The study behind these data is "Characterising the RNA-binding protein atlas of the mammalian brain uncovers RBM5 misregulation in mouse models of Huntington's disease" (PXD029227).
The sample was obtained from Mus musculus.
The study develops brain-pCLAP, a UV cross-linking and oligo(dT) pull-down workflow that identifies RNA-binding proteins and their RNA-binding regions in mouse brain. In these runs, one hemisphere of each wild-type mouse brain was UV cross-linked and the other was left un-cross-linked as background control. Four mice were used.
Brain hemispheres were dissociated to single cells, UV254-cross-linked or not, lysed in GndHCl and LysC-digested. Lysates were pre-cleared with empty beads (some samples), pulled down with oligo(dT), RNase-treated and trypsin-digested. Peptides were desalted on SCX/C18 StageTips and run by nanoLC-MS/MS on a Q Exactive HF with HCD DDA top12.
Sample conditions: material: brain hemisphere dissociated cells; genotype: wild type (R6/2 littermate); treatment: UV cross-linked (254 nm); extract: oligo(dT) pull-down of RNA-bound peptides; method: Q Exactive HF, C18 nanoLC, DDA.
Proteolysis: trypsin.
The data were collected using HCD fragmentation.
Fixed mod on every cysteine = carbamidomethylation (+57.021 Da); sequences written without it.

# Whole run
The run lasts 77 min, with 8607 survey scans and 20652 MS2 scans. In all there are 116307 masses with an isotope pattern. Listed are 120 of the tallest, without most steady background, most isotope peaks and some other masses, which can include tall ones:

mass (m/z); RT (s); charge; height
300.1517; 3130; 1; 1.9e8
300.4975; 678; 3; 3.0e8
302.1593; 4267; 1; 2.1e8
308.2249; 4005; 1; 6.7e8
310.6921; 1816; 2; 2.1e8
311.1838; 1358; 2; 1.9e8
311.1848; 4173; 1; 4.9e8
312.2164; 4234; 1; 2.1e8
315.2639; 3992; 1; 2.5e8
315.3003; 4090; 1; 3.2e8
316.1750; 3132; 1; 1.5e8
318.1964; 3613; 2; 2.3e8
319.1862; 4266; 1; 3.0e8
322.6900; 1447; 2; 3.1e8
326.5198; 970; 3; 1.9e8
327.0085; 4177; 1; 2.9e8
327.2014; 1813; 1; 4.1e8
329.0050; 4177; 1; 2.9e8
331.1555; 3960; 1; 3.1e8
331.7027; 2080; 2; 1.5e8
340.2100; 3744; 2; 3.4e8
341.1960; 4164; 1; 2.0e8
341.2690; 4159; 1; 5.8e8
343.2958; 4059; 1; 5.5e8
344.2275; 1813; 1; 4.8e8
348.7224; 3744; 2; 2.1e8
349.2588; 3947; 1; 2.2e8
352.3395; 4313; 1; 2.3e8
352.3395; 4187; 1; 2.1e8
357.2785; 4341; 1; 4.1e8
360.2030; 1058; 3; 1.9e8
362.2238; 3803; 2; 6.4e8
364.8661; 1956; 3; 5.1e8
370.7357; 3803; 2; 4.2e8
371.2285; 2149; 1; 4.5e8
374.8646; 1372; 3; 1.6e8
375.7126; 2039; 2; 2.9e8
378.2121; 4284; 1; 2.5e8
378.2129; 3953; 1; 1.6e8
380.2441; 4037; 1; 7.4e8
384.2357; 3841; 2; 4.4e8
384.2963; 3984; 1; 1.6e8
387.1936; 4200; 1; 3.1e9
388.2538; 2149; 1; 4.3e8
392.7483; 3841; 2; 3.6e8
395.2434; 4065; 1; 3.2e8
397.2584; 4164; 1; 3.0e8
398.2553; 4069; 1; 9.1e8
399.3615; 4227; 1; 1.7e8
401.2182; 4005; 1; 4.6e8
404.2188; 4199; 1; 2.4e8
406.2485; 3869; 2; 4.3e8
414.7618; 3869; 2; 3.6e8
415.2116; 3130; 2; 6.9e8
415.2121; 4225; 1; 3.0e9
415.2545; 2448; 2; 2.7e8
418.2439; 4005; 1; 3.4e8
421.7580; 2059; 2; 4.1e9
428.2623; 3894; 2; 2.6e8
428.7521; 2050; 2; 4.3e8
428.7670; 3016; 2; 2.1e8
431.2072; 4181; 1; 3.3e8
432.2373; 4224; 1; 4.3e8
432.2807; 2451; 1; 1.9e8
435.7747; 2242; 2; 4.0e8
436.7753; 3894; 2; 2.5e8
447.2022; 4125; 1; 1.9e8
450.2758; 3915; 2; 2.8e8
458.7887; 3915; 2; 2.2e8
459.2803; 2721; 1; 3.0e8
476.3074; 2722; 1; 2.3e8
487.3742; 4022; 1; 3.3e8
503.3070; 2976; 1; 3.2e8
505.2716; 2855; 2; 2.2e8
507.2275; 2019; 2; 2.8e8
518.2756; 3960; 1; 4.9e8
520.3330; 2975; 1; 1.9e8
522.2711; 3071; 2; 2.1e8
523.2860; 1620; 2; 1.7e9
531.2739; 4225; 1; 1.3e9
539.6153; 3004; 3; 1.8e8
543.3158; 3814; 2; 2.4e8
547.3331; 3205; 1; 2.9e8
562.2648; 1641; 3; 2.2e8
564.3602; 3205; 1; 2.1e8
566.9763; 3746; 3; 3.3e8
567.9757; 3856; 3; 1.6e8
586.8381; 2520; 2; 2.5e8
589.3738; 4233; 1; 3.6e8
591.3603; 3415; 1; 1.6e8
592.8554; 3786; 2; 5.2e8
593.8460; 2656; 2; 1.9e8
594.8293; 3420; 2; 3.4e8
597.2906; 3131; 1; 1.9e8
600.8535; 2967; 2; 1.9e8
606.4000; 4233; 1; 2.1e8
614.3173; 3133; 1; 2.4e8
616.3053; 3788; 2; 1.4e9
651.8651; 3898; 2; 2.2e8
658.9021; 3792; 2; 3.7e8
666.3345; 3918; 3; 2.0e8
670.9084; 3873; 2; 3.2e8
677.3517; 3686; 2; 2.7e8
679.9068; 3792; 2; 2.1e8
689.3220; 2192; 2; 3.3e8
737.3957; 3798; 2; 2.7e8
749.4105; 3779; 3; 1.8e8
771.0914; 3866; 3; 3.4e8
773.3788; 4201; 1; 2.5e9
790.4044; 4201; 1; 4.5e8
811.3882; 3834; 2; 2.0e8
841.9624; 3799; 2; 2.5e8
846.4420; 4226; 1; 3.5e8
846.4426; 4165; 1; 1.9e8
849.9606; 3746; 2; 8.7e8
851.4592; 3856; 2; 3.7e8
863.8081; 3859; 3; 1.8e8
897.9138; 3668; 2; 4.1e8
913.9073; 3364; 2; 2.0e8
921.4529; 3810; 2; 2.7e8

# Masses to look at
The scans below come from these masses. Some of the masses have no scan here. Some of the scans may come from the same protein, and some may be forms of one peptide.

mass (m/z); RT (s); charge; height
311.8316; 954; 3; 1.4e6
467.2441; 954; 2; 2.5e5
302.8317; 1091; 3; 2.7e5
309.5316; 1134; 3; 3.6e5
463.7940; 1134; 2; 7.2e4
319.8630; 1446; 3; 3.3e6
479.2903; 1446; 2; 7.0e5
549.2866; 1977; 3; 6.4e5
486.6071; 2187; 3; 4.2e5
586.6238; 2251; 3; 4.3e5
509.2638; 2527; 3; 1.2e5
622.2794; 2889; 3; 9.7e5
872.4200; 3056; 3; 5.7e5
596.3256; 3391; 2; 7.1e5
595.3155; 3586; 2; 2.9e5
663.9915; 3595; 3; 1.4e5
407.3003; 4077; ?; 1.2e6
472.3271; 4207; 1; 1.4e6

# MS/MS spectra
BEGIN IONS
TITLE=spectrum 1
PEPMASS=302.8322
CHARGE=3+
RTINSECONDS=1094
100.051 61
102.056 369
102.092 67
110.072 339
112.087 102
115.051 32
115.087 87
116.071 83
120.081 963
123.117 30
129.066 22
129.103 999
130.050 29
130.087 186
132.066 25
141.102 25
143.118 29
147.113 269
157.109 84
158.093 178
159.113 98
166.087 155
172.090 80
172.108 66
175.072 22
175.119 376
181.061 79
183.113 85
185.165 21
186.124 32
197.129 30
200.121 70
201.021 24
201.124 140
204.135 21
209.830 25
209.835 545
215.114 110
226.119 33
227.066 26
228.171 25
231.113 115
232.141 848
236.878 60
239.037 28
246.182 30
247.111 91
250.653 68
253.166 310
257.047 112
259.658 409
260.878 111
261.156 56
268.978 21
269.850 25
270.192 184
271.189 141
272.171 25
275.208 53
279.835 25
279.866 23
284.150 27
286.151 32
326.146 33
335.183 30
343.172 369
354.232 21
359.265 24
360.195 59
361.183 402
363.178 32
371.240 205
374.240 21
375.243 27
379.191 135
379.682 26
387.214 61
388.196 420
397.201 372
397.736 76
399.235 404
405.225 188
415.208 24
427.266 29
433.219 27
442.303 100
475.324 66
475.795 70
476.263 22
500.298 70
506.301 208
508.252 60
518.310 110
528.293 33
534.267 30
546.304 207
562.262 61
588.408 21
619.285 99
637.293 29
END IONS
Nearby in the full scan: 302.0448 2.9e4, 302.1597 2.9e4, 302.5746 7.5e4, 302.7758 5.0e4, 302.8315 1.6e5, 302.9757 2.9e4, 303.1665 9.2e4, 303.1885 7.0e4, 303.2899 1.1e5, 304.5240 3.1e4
Fragment ions: 175.119 [y1+ +R]; 232.141 [y2+ +G]; 361.183 [y3+ +E]; 508.252 [y4+ +F]; 637.293 [y5+ +E]; 397.201 [y6++ +R]; 270.192 [b2+ +LR]; 399.235 [b3+ +E]; 200.121 [b3++]; 546.304 [b4+ +F]; 157.109 [y1-H2O+]; 158.093 [y1-NH3+]; 215.114 [y2-NH3+]; 343.172 [y3-H2O+]; 172.090 [y3-H2O++]; 619.285 [y5-H2O+]; 388.196 [y6-H2O++]; 253.166 [b2-NH3+]; 528.293 [b4-H2O+]; 371.240 [a3+]; 518.310 [a4+]; 286.151 [internal RE]; 415.208 [internal REF-H2O]; 433.219 [internal REF]; 562.262 [internal REFE]; 102.056 [imm(E)]; 112.087 [imm(R-NH3)]; 120.081 [imm(F)]
Proposed sequence: LREFEGR
Match confidence: 0.99
Protein: pre-mRNA 3' end processing protein WDR33 (Wdr33, Q8K4P0)

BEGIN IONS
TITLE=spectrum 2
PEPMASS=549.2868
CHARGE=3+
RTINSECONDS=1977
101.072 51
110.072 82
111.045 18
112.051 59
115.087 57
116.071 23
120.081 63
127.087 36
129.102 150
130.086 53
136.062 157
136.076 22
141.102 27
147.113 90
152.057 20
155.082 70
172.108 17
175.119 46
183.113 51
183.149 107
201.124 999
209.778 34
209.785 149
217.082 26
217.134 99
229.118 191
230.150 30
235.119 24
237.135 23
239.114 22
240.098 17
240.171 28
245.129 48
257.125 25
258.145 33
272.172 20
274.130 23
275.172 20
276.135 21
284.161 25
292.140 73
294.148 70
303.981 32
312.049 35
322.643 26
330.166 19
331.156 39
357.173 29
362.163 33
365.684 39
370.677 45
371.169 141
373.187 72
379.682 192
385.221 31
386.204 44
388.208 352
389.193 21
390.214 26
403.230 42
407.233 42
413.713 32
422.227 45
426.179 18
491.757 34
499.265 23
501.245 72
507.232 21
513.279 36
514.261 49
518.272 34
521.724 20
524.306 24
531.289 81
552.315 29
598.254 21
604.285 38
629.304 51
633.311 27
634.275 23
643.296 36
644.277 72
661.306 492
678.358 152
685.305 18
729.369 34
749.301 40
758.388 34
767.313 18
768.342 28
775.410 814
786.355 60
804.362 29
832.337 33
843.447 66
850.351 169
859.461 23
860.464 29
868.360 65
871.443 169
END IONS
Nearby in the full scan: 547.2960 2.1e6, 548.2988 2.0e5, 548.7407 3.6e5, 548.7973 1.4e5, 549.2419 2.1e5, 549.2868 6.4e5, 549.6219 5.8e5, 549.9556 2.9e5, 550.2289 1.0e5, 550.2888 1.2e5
Fragment ions: 147.113 [y1+ +K]; 275.172 [y2+ +Q]; 403.230 [y3+ +Q]; 531.289 [y4+ +Q]; 678.358 [y5+ +F]; 775.410 [y6+ +P]; 388.208 [y6++]; 155.082 [b2+ +GP]; 292.140 [b3+ +H]; 389.193 [b4+ +P]; 604.285 [b6+ +SQ]; 661.306 [b7+ +G]; 331.156 [b7++]; 379.682 [b8++ +P]; 871.443 [b9+ +I]; 129.102 [y1-H2O+]; 130.086 [y1-NH3+]; 258.145 [y2-NH3+]; 385.221 [y3-H2O+]; 386.204 [y3-NH3+]; 514.261 [y4-NH3+]; 758.388 [y6-NH3+]; 513.279 [y9-NH3++]; 274.130 [b3-H2O+]; 643.296 [b7-H2O+]; 644.277 [b7-NH3+]; 322.643 [b7-NH3++]; 370.677 [b8-H2O++]; 371.169 [b8-NH3++]; 127.087 [a2+]; 633.311 [a7+]; 843.447 [a9+]; 217.134 [internal PF-CO]; 235.119 [internal PH]; 245.129 [internal PF]; 257.125 [internal QQ]; 276.135 [internal FQ]; 373.187 [internal PFQ]; 501.245 [internal PFQQ]; 629.304 [internal PFQQQ]; 101.072 [imm(Q)]; 110.072 [imm(H)]; 120.081 [imm(F)]
Proposed sequence: GPHPSQGPIPFQQQK
Match confidence: 0.99
Protein: pre-mRNA 3' end processing protein WDR33 (Wdr33, Q8K4P0)

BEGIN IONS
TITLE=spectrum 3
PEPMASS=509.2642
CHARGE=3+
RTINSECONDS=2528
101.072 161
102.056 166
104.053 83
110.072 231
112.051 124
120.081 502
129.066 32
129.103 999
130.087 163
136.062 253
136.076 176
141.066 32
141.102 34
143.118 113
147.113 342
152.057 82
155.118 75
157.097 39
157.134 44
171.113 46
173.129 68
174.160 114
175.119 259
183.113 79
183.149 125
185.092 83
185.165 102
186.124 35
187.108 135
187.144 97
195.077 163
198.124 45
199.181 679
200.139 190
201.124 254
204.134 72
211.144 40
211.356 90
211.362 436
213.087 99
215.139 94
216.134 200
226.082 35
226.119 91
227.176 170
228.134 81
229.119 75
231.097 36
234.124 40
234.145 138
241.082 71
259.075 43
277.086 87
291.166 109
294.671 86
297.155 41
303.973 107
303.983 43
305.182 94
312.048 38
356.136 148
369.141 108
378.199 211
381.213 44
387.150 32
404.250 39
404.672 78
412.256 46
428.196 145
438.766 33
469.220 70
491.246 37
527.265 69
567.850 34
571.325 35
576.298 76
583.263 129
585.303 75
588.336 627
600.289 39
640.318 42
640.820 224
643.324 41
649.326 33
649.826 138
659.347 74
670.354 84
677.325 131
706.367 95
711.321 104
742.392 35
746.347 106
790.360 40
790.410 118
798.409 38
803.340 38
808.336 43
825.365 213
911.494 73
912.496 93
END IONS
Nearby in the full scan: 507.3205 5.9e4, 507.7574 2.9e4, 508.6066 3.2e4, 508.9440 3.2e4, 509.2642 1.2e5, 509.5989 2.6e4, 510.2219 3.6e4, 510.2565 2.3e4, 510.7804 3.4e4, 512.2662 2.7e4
Fragment ions: 147.113 [y1+ +K]; 204.134 [y2+ +G]; 291.166 [y3+ +S]; 378.199 [y4+ +S]; 588.336 [y6+ +PI]; 294.671 [y6++]; 356.136 [b2+ +HW(diox)]; 469.220 [b3+ +L]; 583.263 [b4+ +N]; 711.321 [b5+ +Q]; 825.365 [b6+ +N]; 129.103 [y1-H2O+]; 130.087 [y1-NH3+]; 186.124 [y2-H2O+]; 187.108 [y2-NH3+]; 808.336 [b6-NH3+]; 404.672 [b6-NH3++]; 101.072 [imm(Q)]; 110.072 [imm(H)]
Proposed sequence: HW(diox)LNQNLPISSGK
Match confidence: 0.90
Protein: 3-mercaptopyruvate sulfurtransferase (Mpst, Q99J99)

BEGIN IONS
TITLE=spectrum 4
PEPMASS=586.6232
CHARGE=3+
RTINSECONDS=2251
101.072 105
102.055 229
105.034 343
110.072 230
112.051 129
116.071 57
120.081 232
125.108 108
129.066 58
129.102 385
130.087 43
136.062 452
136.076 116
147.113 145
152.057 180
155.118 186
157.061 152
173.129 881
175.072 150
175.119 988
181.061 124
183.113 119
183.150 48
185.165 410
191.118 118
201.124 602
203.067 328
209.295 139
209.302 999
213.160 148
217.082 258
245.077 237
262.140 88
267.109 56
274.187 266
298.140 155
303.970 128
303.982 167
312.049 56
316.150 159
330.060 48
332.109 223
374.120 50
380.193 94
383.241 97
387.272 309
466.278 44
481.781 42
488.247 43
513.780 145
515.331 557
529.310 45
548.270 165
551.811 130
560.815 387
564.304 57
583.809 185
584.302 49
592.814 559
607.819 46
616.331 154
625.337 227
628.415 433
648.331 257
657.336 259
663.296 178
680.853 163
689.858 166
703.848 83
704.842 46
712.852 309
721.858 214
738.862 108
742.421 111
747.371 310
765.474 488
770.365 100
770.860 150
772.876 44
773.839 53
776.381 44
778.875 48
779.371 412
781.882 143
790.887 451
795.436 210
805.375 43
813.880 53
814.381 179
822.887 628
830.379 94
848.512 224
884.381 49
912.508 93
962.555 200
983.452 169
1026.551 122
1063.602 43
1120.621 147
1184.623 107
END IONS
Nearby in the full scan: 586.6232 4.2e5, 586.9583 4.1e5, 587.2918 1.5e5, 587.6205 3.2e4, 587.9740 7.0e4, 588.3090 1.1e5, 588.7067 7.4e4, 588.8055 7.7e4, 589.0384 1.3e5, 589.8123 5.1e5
Fragment ions: 175.119 [y1+ +R]; 274.187 [y2+ +V]; 387.272 [y3+ +L]; 515.331 [y4+ +Q]; 628.415 [y5+ +L]; 765.474 [y6+ +H]; 383.241 [y6++]; 912.508 [y7+ +M(ox)]; 1026.551 [y8+ +N]; 513.780 [y8++]; 564.304 [y9++ +T]; 1184.623 [y10+ +G]; 592.814 [y10++]; 657.336 [y11++ +E]; 721.858 [y12++ +E]; 779.371 [y13++ +D]; 822.887 [y14++ +S]; 201.124 [b2+ +LS]; 316.150 [b3+ +D]; 848.512 [y7-CH4SO+]; 962.555 [y8-CH4SO+]; 481.781 [y8-CH4SO++]; 1063.602 [y9-CH4SO+]; 1120.621 [y10-CH4SO+]; 560.815 [y10-CH4SO++]; 583.809 [y10-H2O++]; 584.302 [y10-NH3++]; 625.337 [y11-CH4SO++]; 648.331 [y11-H2O++]; 689.858 [y12-CH4SO++]; 712.852 [y12-H2O++]; 747.371 [y13-CH4SO++]; 770.365 [y13-H2O++]; 770.860 [y13-NH3++]; 790.887 [y14-CH4SO++]; 813.880 [y14-H2O++]; 814.381 [y14-NH3++]; 183.113 [b2-H2O+]; 298.140 [b3-H2O+]; 173.129 [a2+]; 175.072 [internal SD-CO]; 185.165 [internal LV-CO]; 203.067 [internal SD]; 213.160 [internal LV]; 217.082 [internal DE-CO]; 245.077 [internal DE]; 332.109 [internal SDE]; 374.120 [internal DEE]; 101.072 [imm(Q)]; 102.055 [imm(E)]; 110.072 [imm(H)]
Proposed sequence: LSDEEGTNM(ox)HLQLVR
Match confidence: 0.99
Protein: N-terminal EF-hand calcium-binding protein 2 (Necab2, Q91ZP9)

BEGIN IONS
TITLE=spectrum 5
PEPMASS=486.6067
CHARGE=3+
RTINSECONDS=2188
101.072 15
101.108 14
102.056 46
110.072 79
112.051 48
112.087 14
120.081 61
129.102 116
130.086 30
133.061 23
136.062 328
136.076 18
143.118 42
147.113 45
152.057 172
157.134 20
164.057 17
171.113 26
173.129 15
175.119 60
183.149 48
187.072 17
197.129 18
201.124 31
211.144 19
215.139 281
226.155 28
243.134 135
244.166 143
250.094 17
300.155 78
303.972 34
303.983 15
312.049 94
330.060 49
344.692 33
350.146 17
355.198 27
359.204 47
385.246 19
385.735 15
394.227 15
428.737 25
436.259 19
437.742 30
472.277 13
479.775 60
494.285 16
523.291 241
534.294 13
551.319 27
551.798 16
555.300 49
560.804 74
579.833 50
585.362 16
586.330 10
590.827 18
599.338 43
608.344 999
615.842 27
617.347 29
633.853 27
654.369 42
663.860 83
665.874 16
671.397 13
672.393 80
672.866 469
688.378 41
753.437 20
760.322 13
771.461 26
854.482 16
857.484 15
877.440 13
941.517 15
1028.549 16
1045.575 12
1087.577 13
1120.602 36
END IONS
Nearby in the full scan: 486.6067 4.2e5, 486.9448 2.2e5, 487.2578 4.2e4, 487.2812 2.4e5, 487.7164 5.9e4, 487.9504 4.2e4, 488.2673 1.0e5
Fragment ions: 175.119 [y1+ +R]; 359.204 [y3+ +PS]; 671.397 [y6+ +VGR]; 385.735 [y7++ +V]; 436.259 [y8++ +T]; 479.775 [y9++ +S]; 1045.575 [y10+ +S]; 523.291 [y10++]; 579.833 [y11++ +L]; 608.344 [y12++ +G]; 672.866 [y13++ +E]; 243.134 [b2+ +IE]; 300.155 [b3+ +G]; 555.300 [y5-NH3+]; 654.369 [y6-NH3+]; 753.437 [y7-NH3+]; 854.482 [y8-NH3+]; 941.517 [y9-NH3+]; 1028.549 [y10-NH3+]; 599.338 [y12-H2O++]; 663.860 [y13-H2O++]; 215.139 [a2+]; 143.118 [internal GL-CO]; 171.113 [internal GL]; 173.129 [internal LS-CO]; 187.072 [internal EG]; 201.124 [internal LS]; 102.056 [imm(E)]; 112.087 [imm(R-NH3)]
Proposed sequence: IEGLSSTVVGRPSR
Match confidence: 0.99
Protein: BTB/POZ domain-containing protein 8 (Btbd8, D3YUB6)
Probably mixed in: KPLPDHVSIVEPK [z=3] - 147.113 [y1+]; 226.155 [b2+]; 244.166 [y2+]; 472.277 [y4+]; 551.319 [b5+]; 585.362 [y5+]; 672.393 [y6+]; 688.378 [b6+]; 771.461 [y7+]; 1120.602 [y10+]

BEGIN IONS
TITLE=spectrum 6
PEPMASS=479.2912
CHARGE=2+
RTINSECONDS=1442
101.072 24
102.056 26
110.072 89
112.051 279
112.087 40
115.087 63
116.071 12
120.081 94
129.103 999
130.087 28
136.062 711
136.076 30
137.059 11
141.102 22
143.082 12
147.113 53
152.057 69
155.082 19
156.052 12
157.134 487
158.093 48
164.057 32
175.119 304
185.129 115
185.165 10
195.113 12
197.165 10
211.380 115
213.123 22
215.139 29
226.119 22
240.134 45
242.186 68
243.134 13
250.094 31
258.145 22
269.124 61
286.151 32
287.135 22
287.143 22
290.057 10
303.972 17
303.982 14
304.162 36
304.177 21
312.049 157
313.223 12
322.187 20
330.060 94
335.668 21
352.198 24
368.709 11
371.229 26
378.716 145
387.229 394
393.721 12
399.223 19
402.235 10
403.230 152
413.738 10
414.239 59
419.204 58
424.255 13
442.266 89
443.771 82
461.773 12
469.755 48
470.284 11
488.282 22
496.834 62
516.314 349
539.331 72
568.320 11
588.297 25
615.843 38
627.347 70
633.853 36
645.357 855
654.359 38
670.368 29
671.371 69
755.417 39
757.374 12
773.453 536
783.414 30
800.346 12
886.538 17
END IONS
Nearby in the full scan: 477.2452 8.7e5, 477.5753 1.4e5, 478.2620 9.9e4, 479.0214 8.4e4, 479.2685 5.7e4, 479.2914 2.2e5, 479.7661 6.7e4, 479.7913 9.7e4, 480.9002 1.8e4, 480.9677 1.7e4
Fragment ions: 175.119 [y1+ +R]; 304.162 [y2+ +E]; 403.230 [y3+ +V]; 516.314 [y4+ +I]; 645.357 [y5+ +E]; 773.453 [y6+ +K]; 387.229 [y6++]; 886.538 [y7+ +L]; 443.771 [y7++]; 185.129 [b2+ +AL]; 313.223 [b3+ +K]; 442.266 [b4+ +E]; 158.093 [y1-NH3+]; 286.151 [y2-H2O+]; 287.135 [y2-NH3+]; 627.347 [y5-H2O+]; 378.716 [y6-NH3++]; 424.255 [b4-H2O+]; 213.123 [b4-NH3++]; 157.134 [a2+]; 470.284 [precursor-H2O++]; 215.139 [internal EI-CO]; 240.134 [internal KE-H2O]; 242.186 [internal LK]; 243.134 [internal EI]; 258.145 [internal KE]; 371.229 [internal LKE]; 102.056 [imm(E)]; 112.087 [imm(R-NH3)]
Proposed sequence: ALKEIVER
Match confidence: 0.99
Protein: Caprin-1 (Caprin1, Q60865)

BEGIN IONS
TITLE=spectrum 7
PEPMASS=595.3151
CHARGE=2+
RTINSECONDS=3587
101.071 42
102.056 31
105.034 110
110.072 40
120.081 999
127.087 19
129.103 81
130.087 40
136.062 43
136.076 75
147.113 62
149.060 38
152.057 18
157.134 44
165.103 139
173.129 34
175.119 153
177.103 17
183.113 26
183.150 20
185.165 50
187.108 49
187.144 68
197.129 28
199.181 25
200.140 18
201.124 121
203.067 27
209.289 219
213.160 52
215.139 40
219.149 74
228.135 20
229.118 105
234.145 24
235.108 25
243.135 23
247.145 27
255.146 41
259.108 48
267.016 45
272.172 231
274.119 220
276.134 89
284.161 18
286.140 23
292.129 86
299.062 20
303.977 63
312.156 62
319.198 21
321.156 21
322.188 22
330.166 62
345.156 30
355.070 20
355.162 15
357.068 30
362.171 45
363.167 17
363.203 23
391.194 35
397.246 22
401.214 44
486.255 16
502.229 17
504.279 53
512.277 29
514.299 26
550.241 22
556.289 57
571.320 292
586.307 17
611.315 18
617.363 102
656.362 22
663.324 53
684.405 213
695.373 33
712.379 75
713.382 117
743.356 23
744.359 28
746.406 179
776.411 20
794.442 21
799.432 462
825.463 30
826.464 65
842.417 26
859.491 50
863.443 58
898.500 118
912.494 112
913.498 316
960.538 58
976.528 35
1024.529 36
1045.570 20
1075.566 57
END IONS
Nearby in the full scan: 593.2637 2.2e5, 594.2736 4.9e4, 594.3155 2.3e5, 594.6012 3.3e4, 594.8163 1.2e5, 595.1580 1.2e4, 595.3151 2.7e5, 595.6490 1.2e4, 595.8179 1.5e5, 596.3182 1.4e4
Fragment ions: 175.119 [y1+ +R]; 272.172 [y2+ +P]; 401.214 [y3+ +E]; 514.299 [y4+ +L]; 571.320 [y5+ +G]; 684.405 [y6+ +L]; 799.432 [y7+ +D]; 898.500 [y8+ +V]; 1045.570 [y9+ +F]; 292.129 [b3+ +GSF]; 391.194 [b4+ +V]; 255.146 [y2-NH3+]; 274.119 [b3-H2O+]; 363.203 [a4+]; 586.307 [precursor-H2O++]; 201.124 [internal DL-CO]; 215.139 [internal LE-CO]; 219.149 [internal FV-CO]; 229.118 [internal DL]; 235.108 [internal SF]; 243.135 [internal LE]; 247.145 [internal FV]; 286.140 [internal DLG]; 362.171 [internal FVD]; 102.056 [imm(E)]; 120.081 [imm(F)]
Proposed sequence: GSFVDLGLEPR
Match confidence: 0.99
Protein: Probable ATP-dependent RNA helicase DDX28 (Ddx28, Q9CWT6)

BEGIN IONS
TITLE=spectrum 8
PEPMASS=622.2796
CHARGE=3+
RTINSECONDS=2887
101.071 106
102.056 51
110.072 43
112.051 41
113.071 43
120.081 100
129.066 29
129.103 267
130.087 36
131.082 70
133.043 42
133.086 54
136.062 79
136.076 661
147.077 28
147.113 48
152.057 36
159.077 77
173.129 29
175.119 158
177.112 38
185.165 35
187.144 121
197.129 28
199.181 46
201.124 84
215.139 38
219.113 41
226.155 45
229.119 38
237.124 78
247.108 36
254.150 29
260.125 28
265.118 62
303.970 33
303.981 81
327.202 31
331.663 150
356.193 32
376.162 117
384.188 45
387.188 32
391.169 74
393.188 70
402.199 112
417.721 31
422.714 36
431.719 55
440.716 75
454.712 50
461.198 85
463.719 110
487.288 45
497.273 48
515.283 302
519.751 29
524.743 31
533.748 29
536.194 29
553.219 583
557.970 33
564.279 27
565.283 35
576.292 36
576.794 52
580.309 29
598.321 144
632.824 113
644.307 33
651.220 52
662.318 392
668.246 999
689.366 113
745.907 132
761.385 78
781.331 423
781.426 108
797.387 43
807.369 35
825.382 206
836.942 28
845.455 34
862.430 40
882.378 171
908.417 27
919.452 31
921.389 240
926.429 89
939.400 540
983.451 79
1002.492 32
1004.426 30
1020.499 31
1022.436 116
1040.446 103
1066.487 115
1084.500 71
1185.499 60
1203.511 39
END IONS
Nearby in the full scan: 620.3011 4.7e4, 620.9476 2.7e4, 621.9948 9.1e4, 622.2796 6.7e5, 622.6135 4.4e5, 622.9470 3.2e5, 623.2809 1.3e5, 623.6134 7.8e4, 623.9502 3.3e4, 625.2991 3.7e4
Fragment ions: 175.119 [y1+ +R]; 393.188 [y2+ +W(diox)]; 553.219 [y3+ +C]; 668.246 [y4+ +D]; 781.331 [y5+ +L]; 391.169 [y5++]; 882.378 [y6+ +T]; 939.400 [y7+ +G]; 1040.446 [y8+ +T]; 1203.511 [y9+ +Y]; 402.199 [b4+]; 515.283 [b5+ +I]; 662.318 [b6+ +M(ox)]; 331.663 [b6++]; 825.382 [b7+ +Y]; 926.429 [b8+ +T]; 463.719 [b8++]; 983.451 [b9+ +G]; 1084.500 [b10+ +T]; 376.162 [y2-NH3+]; 536.194 [y3-NH3+]; 651.220 [y4-NH3+]; 921.389 [y7-H2O+]; 461.198 [y7-H2O++]; 1022.436 [y8-H2O+]; 1185.499 [y9-H2O+]; 384.188 [b4-H2O+]; 497.273 [b5-H2O+]; 598.321 [b6-CH4SO+]; 644.307 [b6-H2O+]; 761.385 [b7-CH4SO+]; 807.369 [b7-H2O+]; 862.430 [b8-CH4SO+]; 908.417 [b8-H2O+]; 454.712 [b8-H2O++]; 919.452 [b9-CH4SO+]; 1020.499 [b10-CH4SO+]; 1066.487 [b10-H2O+]; 533.748 [b10-H2O++]; 487.288 [a5+]; 797.387 [a7+]; 131.082 [internal GT-CO]; 159.077 [internal GT]; 187.144 [internal TL-CO]; 197.129 [internal TL-H2O]; 201.124 [internal DI-CO]; 215.139 [internal TL]; 229.119 [internal DI]; 237.124 [internal YT-CO]; 247.108 [internal YT-H2O]; 260.125 [internal TGT]; 265.118 [internal YT]; 387.188 [internal GTDI]; 133.043 [imm(C(cam))]; 136.076 [imm(Y)]
Proposed sequence: KGTDIM(ox)YTGTLDCW(diox)R
Match confidence: 0.90
Protein: ADP/ATP translocase 2 (Slc25a5, P51881)

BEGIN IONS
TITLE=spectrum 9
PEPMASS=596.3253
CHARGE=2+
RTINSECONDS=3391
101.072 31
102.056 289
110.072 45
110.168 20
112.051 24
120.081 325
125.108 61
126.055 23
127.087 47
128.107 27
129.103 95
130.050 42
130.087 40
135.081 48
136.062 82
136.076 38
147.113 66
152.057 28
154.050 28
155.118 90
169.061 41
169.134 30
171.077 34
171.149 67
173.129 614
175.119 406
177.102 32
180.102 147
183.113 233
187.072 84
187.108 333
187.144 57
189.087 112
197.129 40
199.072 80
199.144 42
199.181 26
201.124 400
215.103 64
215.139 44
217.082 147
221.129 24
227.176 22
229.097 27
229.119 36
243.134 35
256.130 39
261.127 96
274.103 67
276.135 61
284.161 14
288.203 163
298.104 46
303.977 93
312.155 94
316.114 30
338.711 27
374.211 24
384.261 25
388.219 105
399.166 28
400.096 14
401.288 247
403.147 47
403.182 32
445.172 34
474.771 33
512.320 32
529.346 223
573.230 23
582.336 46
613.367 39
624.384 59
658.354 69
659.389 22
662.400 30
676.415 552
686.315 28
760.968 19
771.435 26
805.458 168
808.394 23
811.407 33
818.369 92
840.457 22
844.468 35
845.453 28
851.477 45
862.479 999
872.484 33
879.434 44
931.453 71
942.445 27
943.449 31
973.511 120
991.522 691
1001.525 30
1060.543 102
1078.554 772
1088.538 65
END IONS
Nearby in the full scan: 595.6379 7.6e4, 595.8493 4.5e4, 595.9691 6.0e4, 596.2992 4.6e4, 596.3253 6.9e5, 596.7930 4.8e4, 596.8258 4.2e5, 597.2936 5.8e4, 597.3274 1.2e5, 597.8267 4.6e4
Fragment ions: 175.119 [y1+ +R]; 288.203 [y2+ +I]; 401.288 [y3+ +L]; 529.346 [y4+ +Q]; 676.415 [y5+ +F]; 338.711 [y5++]; 805.458 [y6+ +E]; 862.479 [y7+ +G]; 991.522 [y8+ +E]; 1078.554 [y9+ +S]; 201.124 [b2+ +LS]; 384.261 [y3-NH3+]; 512.320 [y4-NH3+]; 659.389 [y5-NH3+]; 844.468 [y7-H2O+]; 845.453 [y7-NH3+]; 973.511 [y8-H2O+]; 1060.543 [y9-H2O+]; 183.113 [b2-H2O+]; 312.155 [b3-H2O+]; 173.129 [a2+]; 169.061 [internal EG-H2O]; 187.072 [internal EG]; 189.087 [internal SE-CO]; 199.072 [internal SE-H2O]; 199.181 [internal LI-CO]; 217.082 [internal SE]; 227.176 [internal LI]; 274.103 [internal SEG]; 276.135 [internal FQ]; 298.104 [internal EGE-H2O]; 316.114 [internal EGE]; 403.147 [internal SEGE]; 101.072 [imm(Q)]; 102.056 [imm(E)]; 120.081 [imm(F)]
Proposed sequence: LSEGEFQLIR
Match confidence: 0.99
Protein: Protein OSCP1 (Oscp1, Q8BHW2)

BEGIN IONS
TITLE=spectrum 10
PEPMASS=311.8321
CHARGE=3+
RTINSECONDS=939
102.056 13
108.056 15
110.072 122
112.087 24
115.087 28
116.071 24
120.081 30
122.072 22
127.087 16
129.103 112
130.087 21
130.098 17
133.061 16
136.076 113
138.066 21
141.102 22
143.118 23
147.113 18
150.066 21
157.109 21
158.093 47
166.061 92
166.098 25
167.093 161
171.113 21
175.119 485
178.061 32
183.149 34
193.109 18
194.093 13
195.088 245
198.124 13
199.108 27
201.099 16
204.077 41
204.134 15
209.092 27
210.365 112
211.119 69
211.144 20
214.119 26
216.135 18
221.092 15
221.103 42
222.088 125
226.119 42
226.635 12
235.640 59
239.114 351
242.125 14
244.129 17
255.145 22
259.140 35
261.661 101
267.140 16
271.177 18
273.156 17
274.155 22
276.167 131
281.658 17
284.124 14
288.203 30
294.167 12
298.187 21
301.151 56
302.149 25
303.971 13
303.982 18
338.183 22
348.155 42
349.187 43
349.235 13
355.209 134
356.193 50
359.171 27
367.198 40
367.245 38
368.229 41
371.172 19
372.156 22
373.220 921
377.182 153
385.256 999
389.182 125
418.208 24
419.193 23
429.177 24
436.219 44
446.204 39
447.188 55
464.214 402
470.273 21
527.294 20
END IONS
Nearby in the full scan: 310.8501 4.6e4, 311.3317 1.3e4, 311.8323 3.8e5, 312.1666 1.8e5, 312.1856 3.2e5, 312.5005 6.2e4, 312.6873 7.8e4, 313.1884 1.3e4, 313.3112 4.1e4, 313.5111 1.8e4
Fragment ions: 175.119 [y1+ +R]; 276.167 [y2+ +T]; 373.220 [y3+ +P]; 470.273 [y4+ +P]; 235.640 [y4++]; 527.294 [y5+ +G]; 244.129 [b2+ +DK]; 464.214 [b4+ +YG]; 157.109 [y1-H2O+]; 158.093 [y1-NH3+]; 259.140 [y2-NH3+]; 355.209 [y3-H2O+]; 356.193 [y3-NH3+]; 226.635 [y4-H2O++]; 255.145 [y5-H2O++]; 226.119 [b2-H2O+]; 389.182 [b3-H2O+]; 446.204 [b4-H2O+]; 447.188 [b4-NH3+]; 216.135 [a2+]; 436.219 [a4+]; 171.113 [internal PT-CO]; 199.108 [internal PT]; 221.092 [internal YG]; 349.187 [internal KYG]; 112.087 [imm(R-NH3)]; 136.076 [imm(Y)]
Proposed sequence: DKYGPPTR
Match confidence: 0.99
Protein: Serine/arginine-rich splicing factor 4 (Srsf4, Q8VE97)

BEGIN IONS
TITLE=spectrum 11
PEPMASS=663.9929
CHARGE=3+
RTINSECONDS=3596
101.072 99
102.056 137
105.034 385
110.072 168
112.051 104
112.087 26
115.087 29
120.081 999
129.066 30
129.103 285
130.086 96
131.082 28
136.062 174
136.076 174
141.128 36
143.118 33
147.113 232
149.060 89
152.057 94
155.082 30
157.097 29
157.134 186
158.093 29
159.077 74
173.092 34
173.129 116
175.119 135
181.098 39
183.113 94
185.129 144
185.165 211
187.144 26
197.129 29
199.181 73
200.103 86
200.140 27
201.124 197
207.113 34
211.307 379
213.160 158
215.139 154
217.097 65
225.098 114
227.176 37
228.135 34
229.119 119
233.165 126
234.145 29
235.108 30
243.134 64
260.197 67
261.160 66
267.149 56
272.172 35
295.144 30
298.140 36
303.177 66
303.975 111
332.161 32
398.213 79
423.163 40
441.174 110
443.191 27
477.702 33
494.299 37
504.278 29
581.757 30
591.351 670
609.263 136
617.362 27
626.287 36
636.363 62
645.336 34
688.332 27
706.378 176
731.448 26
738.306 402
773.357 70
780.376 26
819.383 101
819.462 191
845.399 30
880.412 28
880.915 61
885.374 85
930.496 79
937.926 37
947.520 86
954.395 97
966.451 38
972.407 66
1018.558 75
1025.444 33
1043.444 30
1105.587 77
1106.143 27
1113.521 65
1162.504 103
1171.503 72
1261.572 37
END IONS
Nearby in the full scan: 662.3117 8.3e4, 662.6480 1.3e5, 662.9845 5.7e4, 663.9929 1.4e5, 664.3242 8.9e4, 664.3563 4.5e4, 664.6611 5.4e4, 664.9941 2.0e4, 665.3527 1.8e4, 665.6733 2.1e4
Fragment ions: 147.113 [y1+ +K]; 260.197 [y2+ +I]; 494.299 [y4+ +SF]; 591.351 [y5+ +P]; 706.378 [y6+ +D]; 819.462 [y7+ +L]; 947.520 [y8+ +Q]; 1018.558 [y9+ +A]; 1105.587 [y10+ +S]; 225.098 [b2+ +SH]; 441.174 [b4+ +SE]; 609.263 [b6+ +PA]; 738.306 [b7+ +E]; 885.374 [b8+ +F]; 443.191 [b8++]; 972.407 [b9+ +S]; 1043.444 [b10+ +A]; 1171.503 [b11+ +Q]; 129.103 [y1-H2O+]; 130.086 [y1-NH3+]; 930.496 [y8-NH3+]; 423.163 [b4-H2O+]; 954.395 [b9-H2O+]; 477.702 [b9-H2O++]; 131.082 [internal SA-CO]; 159.077 [internal SA]; 200.103 [internal AQ]; 201.124 [internal LD-CO]; 207.113 [internal FS-CO]; 217.097 [internal FS-H2O]; 229.119 [internal LD]; 233.165 [internal FI-CO]; 235.108 [internal FS]; 261.160 [internal FI]; 298.140 [internal EPA]; 332.161 [internal PSF]; 101.072 [imm(Q)]; 102.056 [imm(E)]; 110.072 [imm(H)]; 120.081 [imm(F)]
Proposed sequence: SHSEPAEFSAQLDPSFIK
Match confidence: 0.99
Protein: 3-mercaptopyruvate sulfurtransferase (Mpst, Q99J99)

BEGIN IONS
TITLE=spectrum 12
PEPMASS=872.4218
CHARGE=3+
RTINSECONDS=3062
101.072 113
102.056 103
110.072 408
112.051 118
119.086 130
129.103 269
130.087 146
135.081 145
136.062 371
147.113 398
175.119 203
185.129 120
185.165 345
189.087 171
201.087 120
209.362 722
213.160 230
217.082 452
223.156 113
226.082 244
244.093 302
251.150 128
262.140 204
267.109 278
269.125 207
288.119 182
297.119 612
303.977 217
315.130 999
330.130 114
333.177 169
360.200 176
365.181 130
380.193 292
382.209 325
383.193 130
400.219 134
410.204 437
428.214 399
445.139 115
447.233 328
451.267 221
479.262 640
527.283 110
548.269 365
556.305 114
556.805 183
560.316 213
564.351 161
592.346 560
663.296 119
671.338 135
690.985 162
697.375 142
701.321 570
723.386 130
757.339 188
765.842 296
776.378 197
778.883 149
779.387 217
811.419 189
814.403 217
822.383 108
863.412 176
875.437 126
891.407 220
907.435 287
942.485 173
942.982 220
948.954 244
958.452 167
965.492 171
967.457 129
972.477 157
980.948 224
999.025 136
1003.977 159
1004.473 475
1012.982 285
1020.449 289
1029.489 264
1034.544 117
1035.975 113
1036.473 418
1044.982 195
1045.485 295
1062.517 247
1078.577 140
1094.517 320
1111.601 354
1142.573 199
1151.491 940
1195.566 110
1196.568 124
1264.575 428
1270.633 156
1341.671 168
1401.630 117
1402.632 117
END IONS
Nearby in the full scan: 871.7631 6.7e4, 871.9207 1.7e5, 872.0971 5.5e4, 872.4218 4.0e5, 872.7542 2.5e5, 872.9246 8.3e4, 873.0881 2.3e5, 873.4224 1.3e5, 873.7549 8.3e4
Fragment ions: 175.119 [y1+ +R]; 360.200 [y3+ +GQ]; 447.233 [y4+ +S]; 560.316 [y5+ +L]; 697.375 [y6+ +H]; 811.419 [y7+ +N]; 958.452 [y8+ +M(ox)]; 1029.489 [y9+ +A]; 1142.573 [y10+ +L]; 1270.633 [y11+ +Q]; 1341.671 [y12+ +A]; 671.338 [y12++]; 778.883 [y14++ +SQ]; 814.403 [y15++ +A]; 907.435 [y17++ +AD]; 980.948 [y18++ +M(ox)]; 1044.982 [y19++ +Q]; 1094.517 [y20++ +V]; 244.093 [b2+ +EN]; 315.130 [b3+ +A]; 428.214 [b4+ +L]; 527.283 [b5+ +V]; 965.492 [y9-CH4SO+]; 1078.577 [y10-CH4SO+]; 875.437 [y17-CH4SO++]; 948.954 [y18-CH4SO++]; 1012.982 [y19-CH4SO++]; 1035.975 [y19-H2O++]; 1036.473 [y19-NH3++]; 1062.517 [y20-CH4SO++]; 226.082 [b2-H2O+]; 297.119 [b3-H2O+]; 410.204 [b4-H2O+]; 102.056 [a1+]; 400.219 [a4+]; 101.072 [imm(Q)]; 110.072 [imm(H)]; 779.387 [y14++ isotope]; 1045.485 [y19++ isotope]
Proposed sequence: ENALVQM(ox)ADASQAQLAM(ox)NHLSGQR
Match confidence: 0.90
Protein: Polypyrimidine tract-binding protein 3 (Ptbp3, Q8BHD7)

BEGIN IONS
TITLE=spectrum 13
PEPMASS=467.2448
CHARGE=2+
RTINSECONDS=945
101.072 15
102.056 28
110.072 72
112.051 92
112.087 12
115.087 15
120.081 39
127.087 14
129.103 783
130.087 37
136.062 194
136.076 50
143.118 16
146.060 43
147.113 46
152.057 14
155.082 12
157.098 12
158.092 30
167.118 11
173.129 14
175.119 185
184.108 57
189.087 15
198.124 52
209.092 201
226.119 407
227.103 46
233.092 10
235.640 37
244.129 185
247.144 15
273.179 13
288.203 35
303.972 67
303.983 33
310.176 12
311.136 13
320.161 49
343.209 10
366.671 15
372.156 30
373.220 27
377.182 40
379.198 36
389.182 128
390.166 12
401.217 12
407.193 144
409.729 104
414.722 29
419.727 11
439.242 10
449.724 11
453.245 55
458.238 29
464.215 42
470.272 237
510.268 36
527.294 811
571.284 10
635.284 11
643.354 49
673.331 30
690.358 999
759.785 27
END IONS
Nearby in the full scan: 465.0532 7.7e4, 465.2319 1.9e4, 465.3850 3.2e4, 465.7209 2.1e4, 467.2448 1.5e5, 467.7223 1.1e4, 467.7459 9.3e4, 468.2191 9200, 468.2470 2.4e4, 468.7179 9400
Same neutral mass as scan 10, in a different charge state and at about the same time. Recurring here: that scan's b2+, b4+, y1+, y3+, y4+, y4++ and y5+.
Fragment ions: 175.119 [y1+ +R]; 373.220 [y3+ +PT]; 470.272 [y4+ +P]; 235.640 [y4++]; 527.294 [y5+ +G]; 690.358 [y6+ +Y]; 409.729 [y7++ +K]; 244.129 [b2+ +DK]; 407.193 [b3+ +Y]; 464.215 [b4+ +G]; 158.092 [y1-NH3+]; 453.245 [y4-NH3+]; 510.268 [y5-NH3+]; 673.331 [y6-NH3+]; 401.217 [y7-NH3++]; 226.119 [b2-H2O+]; 227.103 [b2-NH3+]; 389.182 [b3-H2O+]; 390.166 [b3-NH3+]; 379.198 [a3+]; 458.238 [precursor-H2O++]; 127.087 [internal GP-CO]; 155.082 [internal GP]; 112.087 [imm(R-NH3)]; 136.076 [imm(Y)]
Proposed sequence: DKYGPPTR
Match confidence: 0.99
Protein: Serine/arginine-rich splicing factor 4 (Srsf4, Q8VE97)

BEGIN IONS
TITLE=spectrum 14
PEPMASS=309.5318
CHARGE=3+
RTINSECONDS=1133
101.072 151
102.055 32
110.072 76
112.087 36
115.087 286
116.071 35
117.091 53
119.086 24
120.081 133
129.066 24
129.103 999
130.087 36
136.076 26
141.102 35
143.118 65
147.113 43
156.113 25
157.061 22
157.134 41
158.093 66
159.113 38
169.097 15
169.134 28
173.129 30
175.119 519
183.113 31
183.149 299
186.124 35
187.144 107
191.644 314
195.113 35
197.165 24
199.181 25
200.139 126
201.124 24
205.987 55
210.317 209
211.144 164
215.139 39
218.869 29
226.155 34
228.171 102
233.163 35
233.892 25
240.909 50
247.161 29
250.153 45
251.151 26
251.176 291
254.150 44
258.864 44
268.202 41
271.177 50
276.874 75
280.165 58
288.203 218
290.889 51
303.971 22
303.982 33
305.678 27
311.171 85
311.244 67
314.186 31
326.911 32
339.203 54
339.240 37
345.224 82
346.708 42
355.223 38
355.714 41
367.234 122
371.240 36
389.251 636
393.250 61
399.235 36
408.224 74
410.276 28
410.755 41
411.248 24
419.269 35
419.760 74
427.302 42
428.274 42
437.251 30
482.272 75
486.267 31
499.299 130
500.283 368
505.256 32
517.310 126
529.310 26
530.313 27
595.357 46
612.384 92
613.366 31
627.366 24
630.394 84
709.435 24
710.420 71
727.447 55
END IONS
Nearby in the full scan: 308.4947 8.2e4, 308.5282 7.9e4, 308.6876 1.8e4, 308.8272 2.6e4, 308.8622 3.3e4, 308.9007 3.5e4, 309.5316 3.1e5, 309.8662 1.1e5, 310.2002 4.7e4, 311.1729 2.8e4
Fragment ions: 175.119 [y1+ +R]; 288.203 [y2+ +L]; 389.251 [y3+ +T]; 517.310 [y4+ +Q]; 630.394 [y5+ +L]; 727.447 [y6+ +P]; 428.274 [y7++ +K]; 200.139 [b2+ +AK]; 410.276 [b4+ +PL]; 158.093 [y1-NH3+]; 271.177 [y2-NH3+]; 371.240 [y3-H2O+]; 186.124 [y3-H2O++]; 499.299 [y4-H2O+]; 500.283 [y4-NH3+]; 250.153 [y4-H2O++]; 612.384 [y5-H2O+]; 613.366 [y5-NH3+]; 709.435 [y6-H2O+]; 710.420 [y6-NH3+]; 355.223 [y6-H2O++]; 355.714 [y6-NH3++]; 419.269 [y7-H2O++]; 419.760 [y7-NH3++]; 183.113 [b2-NH3+]; 280.165 [b3-NH3+]; 393.250 [b4-NH3+]; 339.203 [internal PLQ]; 339.240 [internal KPL]; 101.072 [imm(Q)]; 112.087 [imm(R-NH3)]
Proposed sequence: AKPLQTLR
Match confidence: 0.99
Protein: BTB/POZ domain-containing protein 8 (Btbd8, D3YUB6)

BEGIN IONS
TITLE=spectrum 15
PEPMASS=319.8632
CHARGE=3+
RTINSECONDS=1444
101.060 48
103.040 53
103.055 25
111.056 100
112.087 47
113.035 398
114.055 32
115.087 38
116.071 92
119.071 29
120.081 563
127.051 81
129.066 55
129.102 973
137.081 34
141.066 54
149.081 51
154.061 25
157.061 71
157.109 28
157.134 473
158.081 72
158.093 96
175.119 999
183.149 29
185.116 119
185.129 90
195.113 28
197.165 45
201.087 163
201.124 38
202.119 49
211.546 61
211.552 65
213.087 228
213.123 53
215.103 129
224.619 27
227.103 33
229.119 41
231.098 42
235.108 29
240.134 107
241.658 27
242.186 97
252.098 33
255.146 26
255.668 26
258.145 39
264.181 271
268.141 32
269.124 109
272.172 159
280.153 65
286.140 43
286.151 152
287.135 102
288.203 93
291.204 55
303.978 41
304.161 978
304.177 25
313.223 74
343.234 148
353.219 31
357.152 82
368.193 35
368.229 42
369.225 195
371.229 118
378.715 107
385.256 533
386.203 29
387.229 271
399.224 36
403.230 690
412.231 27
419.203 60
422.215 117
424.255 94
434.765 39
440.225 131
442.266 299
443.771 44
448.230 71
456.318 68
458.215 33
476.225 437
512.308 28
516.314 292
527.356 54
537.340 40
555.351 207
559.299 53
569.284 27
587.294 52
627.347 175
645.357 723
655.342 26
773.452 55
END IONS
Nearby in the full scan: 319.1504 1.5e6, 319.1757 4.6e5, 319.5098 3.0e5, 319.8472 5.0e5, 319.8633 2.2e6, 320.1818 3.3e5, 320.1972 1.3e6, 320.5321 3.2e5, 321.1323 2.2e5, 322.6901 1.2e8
The same neutral mass as scan 6, at another charge and at about the same time. Recurring here: that scan's y1+, y2+, y3+, y4+, y5+, y6+, y6++ and y7++.
Fragment ions: 175.119 [y1+ +R]; 304.161 [y2+ +E]; 403.230 [y3+ +V]; 202.119 [y3++]; 516.314 [y4+ +I]; 645.357 [y5+ +E]; 773.452 [y6+ +K]; 387.229 [y6++]; 443.771 [y7++ +L]; 185.129 [b2+ +AL]; 313.223 [b3+ +K]; 442.266 [b4+ +E]; 555.351 [b5+ +I]; 157.109 [y1-H2O+]; 158.093 [y1-NH3+]; 286.151 [y2-H2O+]; 287.135 [y2-NH3+]; 386.203 [y3-NH3+]; 627.347 [y5-H2O+]; 378.715 [y6-NH3++]; 434.765 [y7-H2O++]; 424.255 [b4-H2O+]; 213.123 [b4-NH3++]; 537.340 [b5-H2O+]; 157.134 [a2+]; 527.356 [a5+]; 201.124 [internal VE-CO]; 229.119 [internal VE]; 240.134 [internal KE-H2O]; 242.186 [internal LK]; 258.145 [internal KE]; 353.219 [internal LKE-H2O]; 371.229 [internal LKE]; 112.087 [imm(R-NH3)]
Proposed sequence: ALKEIVER
Match confidence: 0.99
Protein: Caprin-1 (Caprin1, Q60865)

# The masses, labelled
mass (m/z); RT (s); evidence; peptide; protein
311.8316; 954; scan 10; DKYGPPTR; Srsf4
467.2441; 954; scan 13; DKYGPPTR; Srsf4
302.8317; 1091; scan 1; LREFEGR; Wdr33
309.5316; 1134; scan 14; AKPLQTLR; Btbd8
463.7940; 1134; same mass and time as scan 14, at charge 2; AKPLQTLR; Btbd8
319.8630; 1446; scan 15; ALKEIVER; Caprin1
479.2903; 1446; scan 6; ALKEIVER; Caprin1
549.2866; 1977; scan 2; GPHPSQGPIPFQQQK; Wdr33
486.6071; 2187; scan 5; IEGLSSTVVGRPSR; Btbd8
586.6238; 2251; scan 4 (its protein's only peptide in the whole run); LSDEEGTNM(ox)HLQLVR; Necab2 (rests on one peptide)
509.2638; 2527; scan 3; HW(diox)LNQNLPISSGK; Mpst
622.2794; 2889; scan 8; KGTDIM(ox)YTGTLDCW(diox)R; Slc25a5
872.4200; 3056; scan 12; ENALVQM(ox)ADASQAQLAM(ox)NHLSGQR; Ptbp3
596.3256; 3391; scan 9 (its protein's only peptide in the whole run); LSEGEFQLIR; Oscp1 (rests on one peptide)
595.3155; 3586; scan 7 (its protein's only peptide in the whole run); GSFVDLGLEPR; Ddx28 (rests on one peptide)
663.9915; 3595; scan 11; SHSEPAEFSAQLDPSFIK; Mpst
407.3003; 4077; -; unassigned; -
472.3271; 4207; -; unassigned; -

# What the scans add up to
- Scans 1 and 2: 2 peptides of pre-mRNA 3' end processing protein WDR33 (Wdr33, Q8K4P0). These scans cover residues 886-900 and 1022-1028 of its 1330 residues.
- Scans 3 and 11: 2 peptides of 3-mercaptopyruvate sulfurtransferase (Mpst, Q99J99). These scans cover residues 134-164 of its 297 residues.
- Scans 5 and 14: 2 peptides of BTB/POZ domain-containing protein 8 (Btbd8, D3YUB6). These scans cover residues 643-656 and 696-703 of its 1751 residues.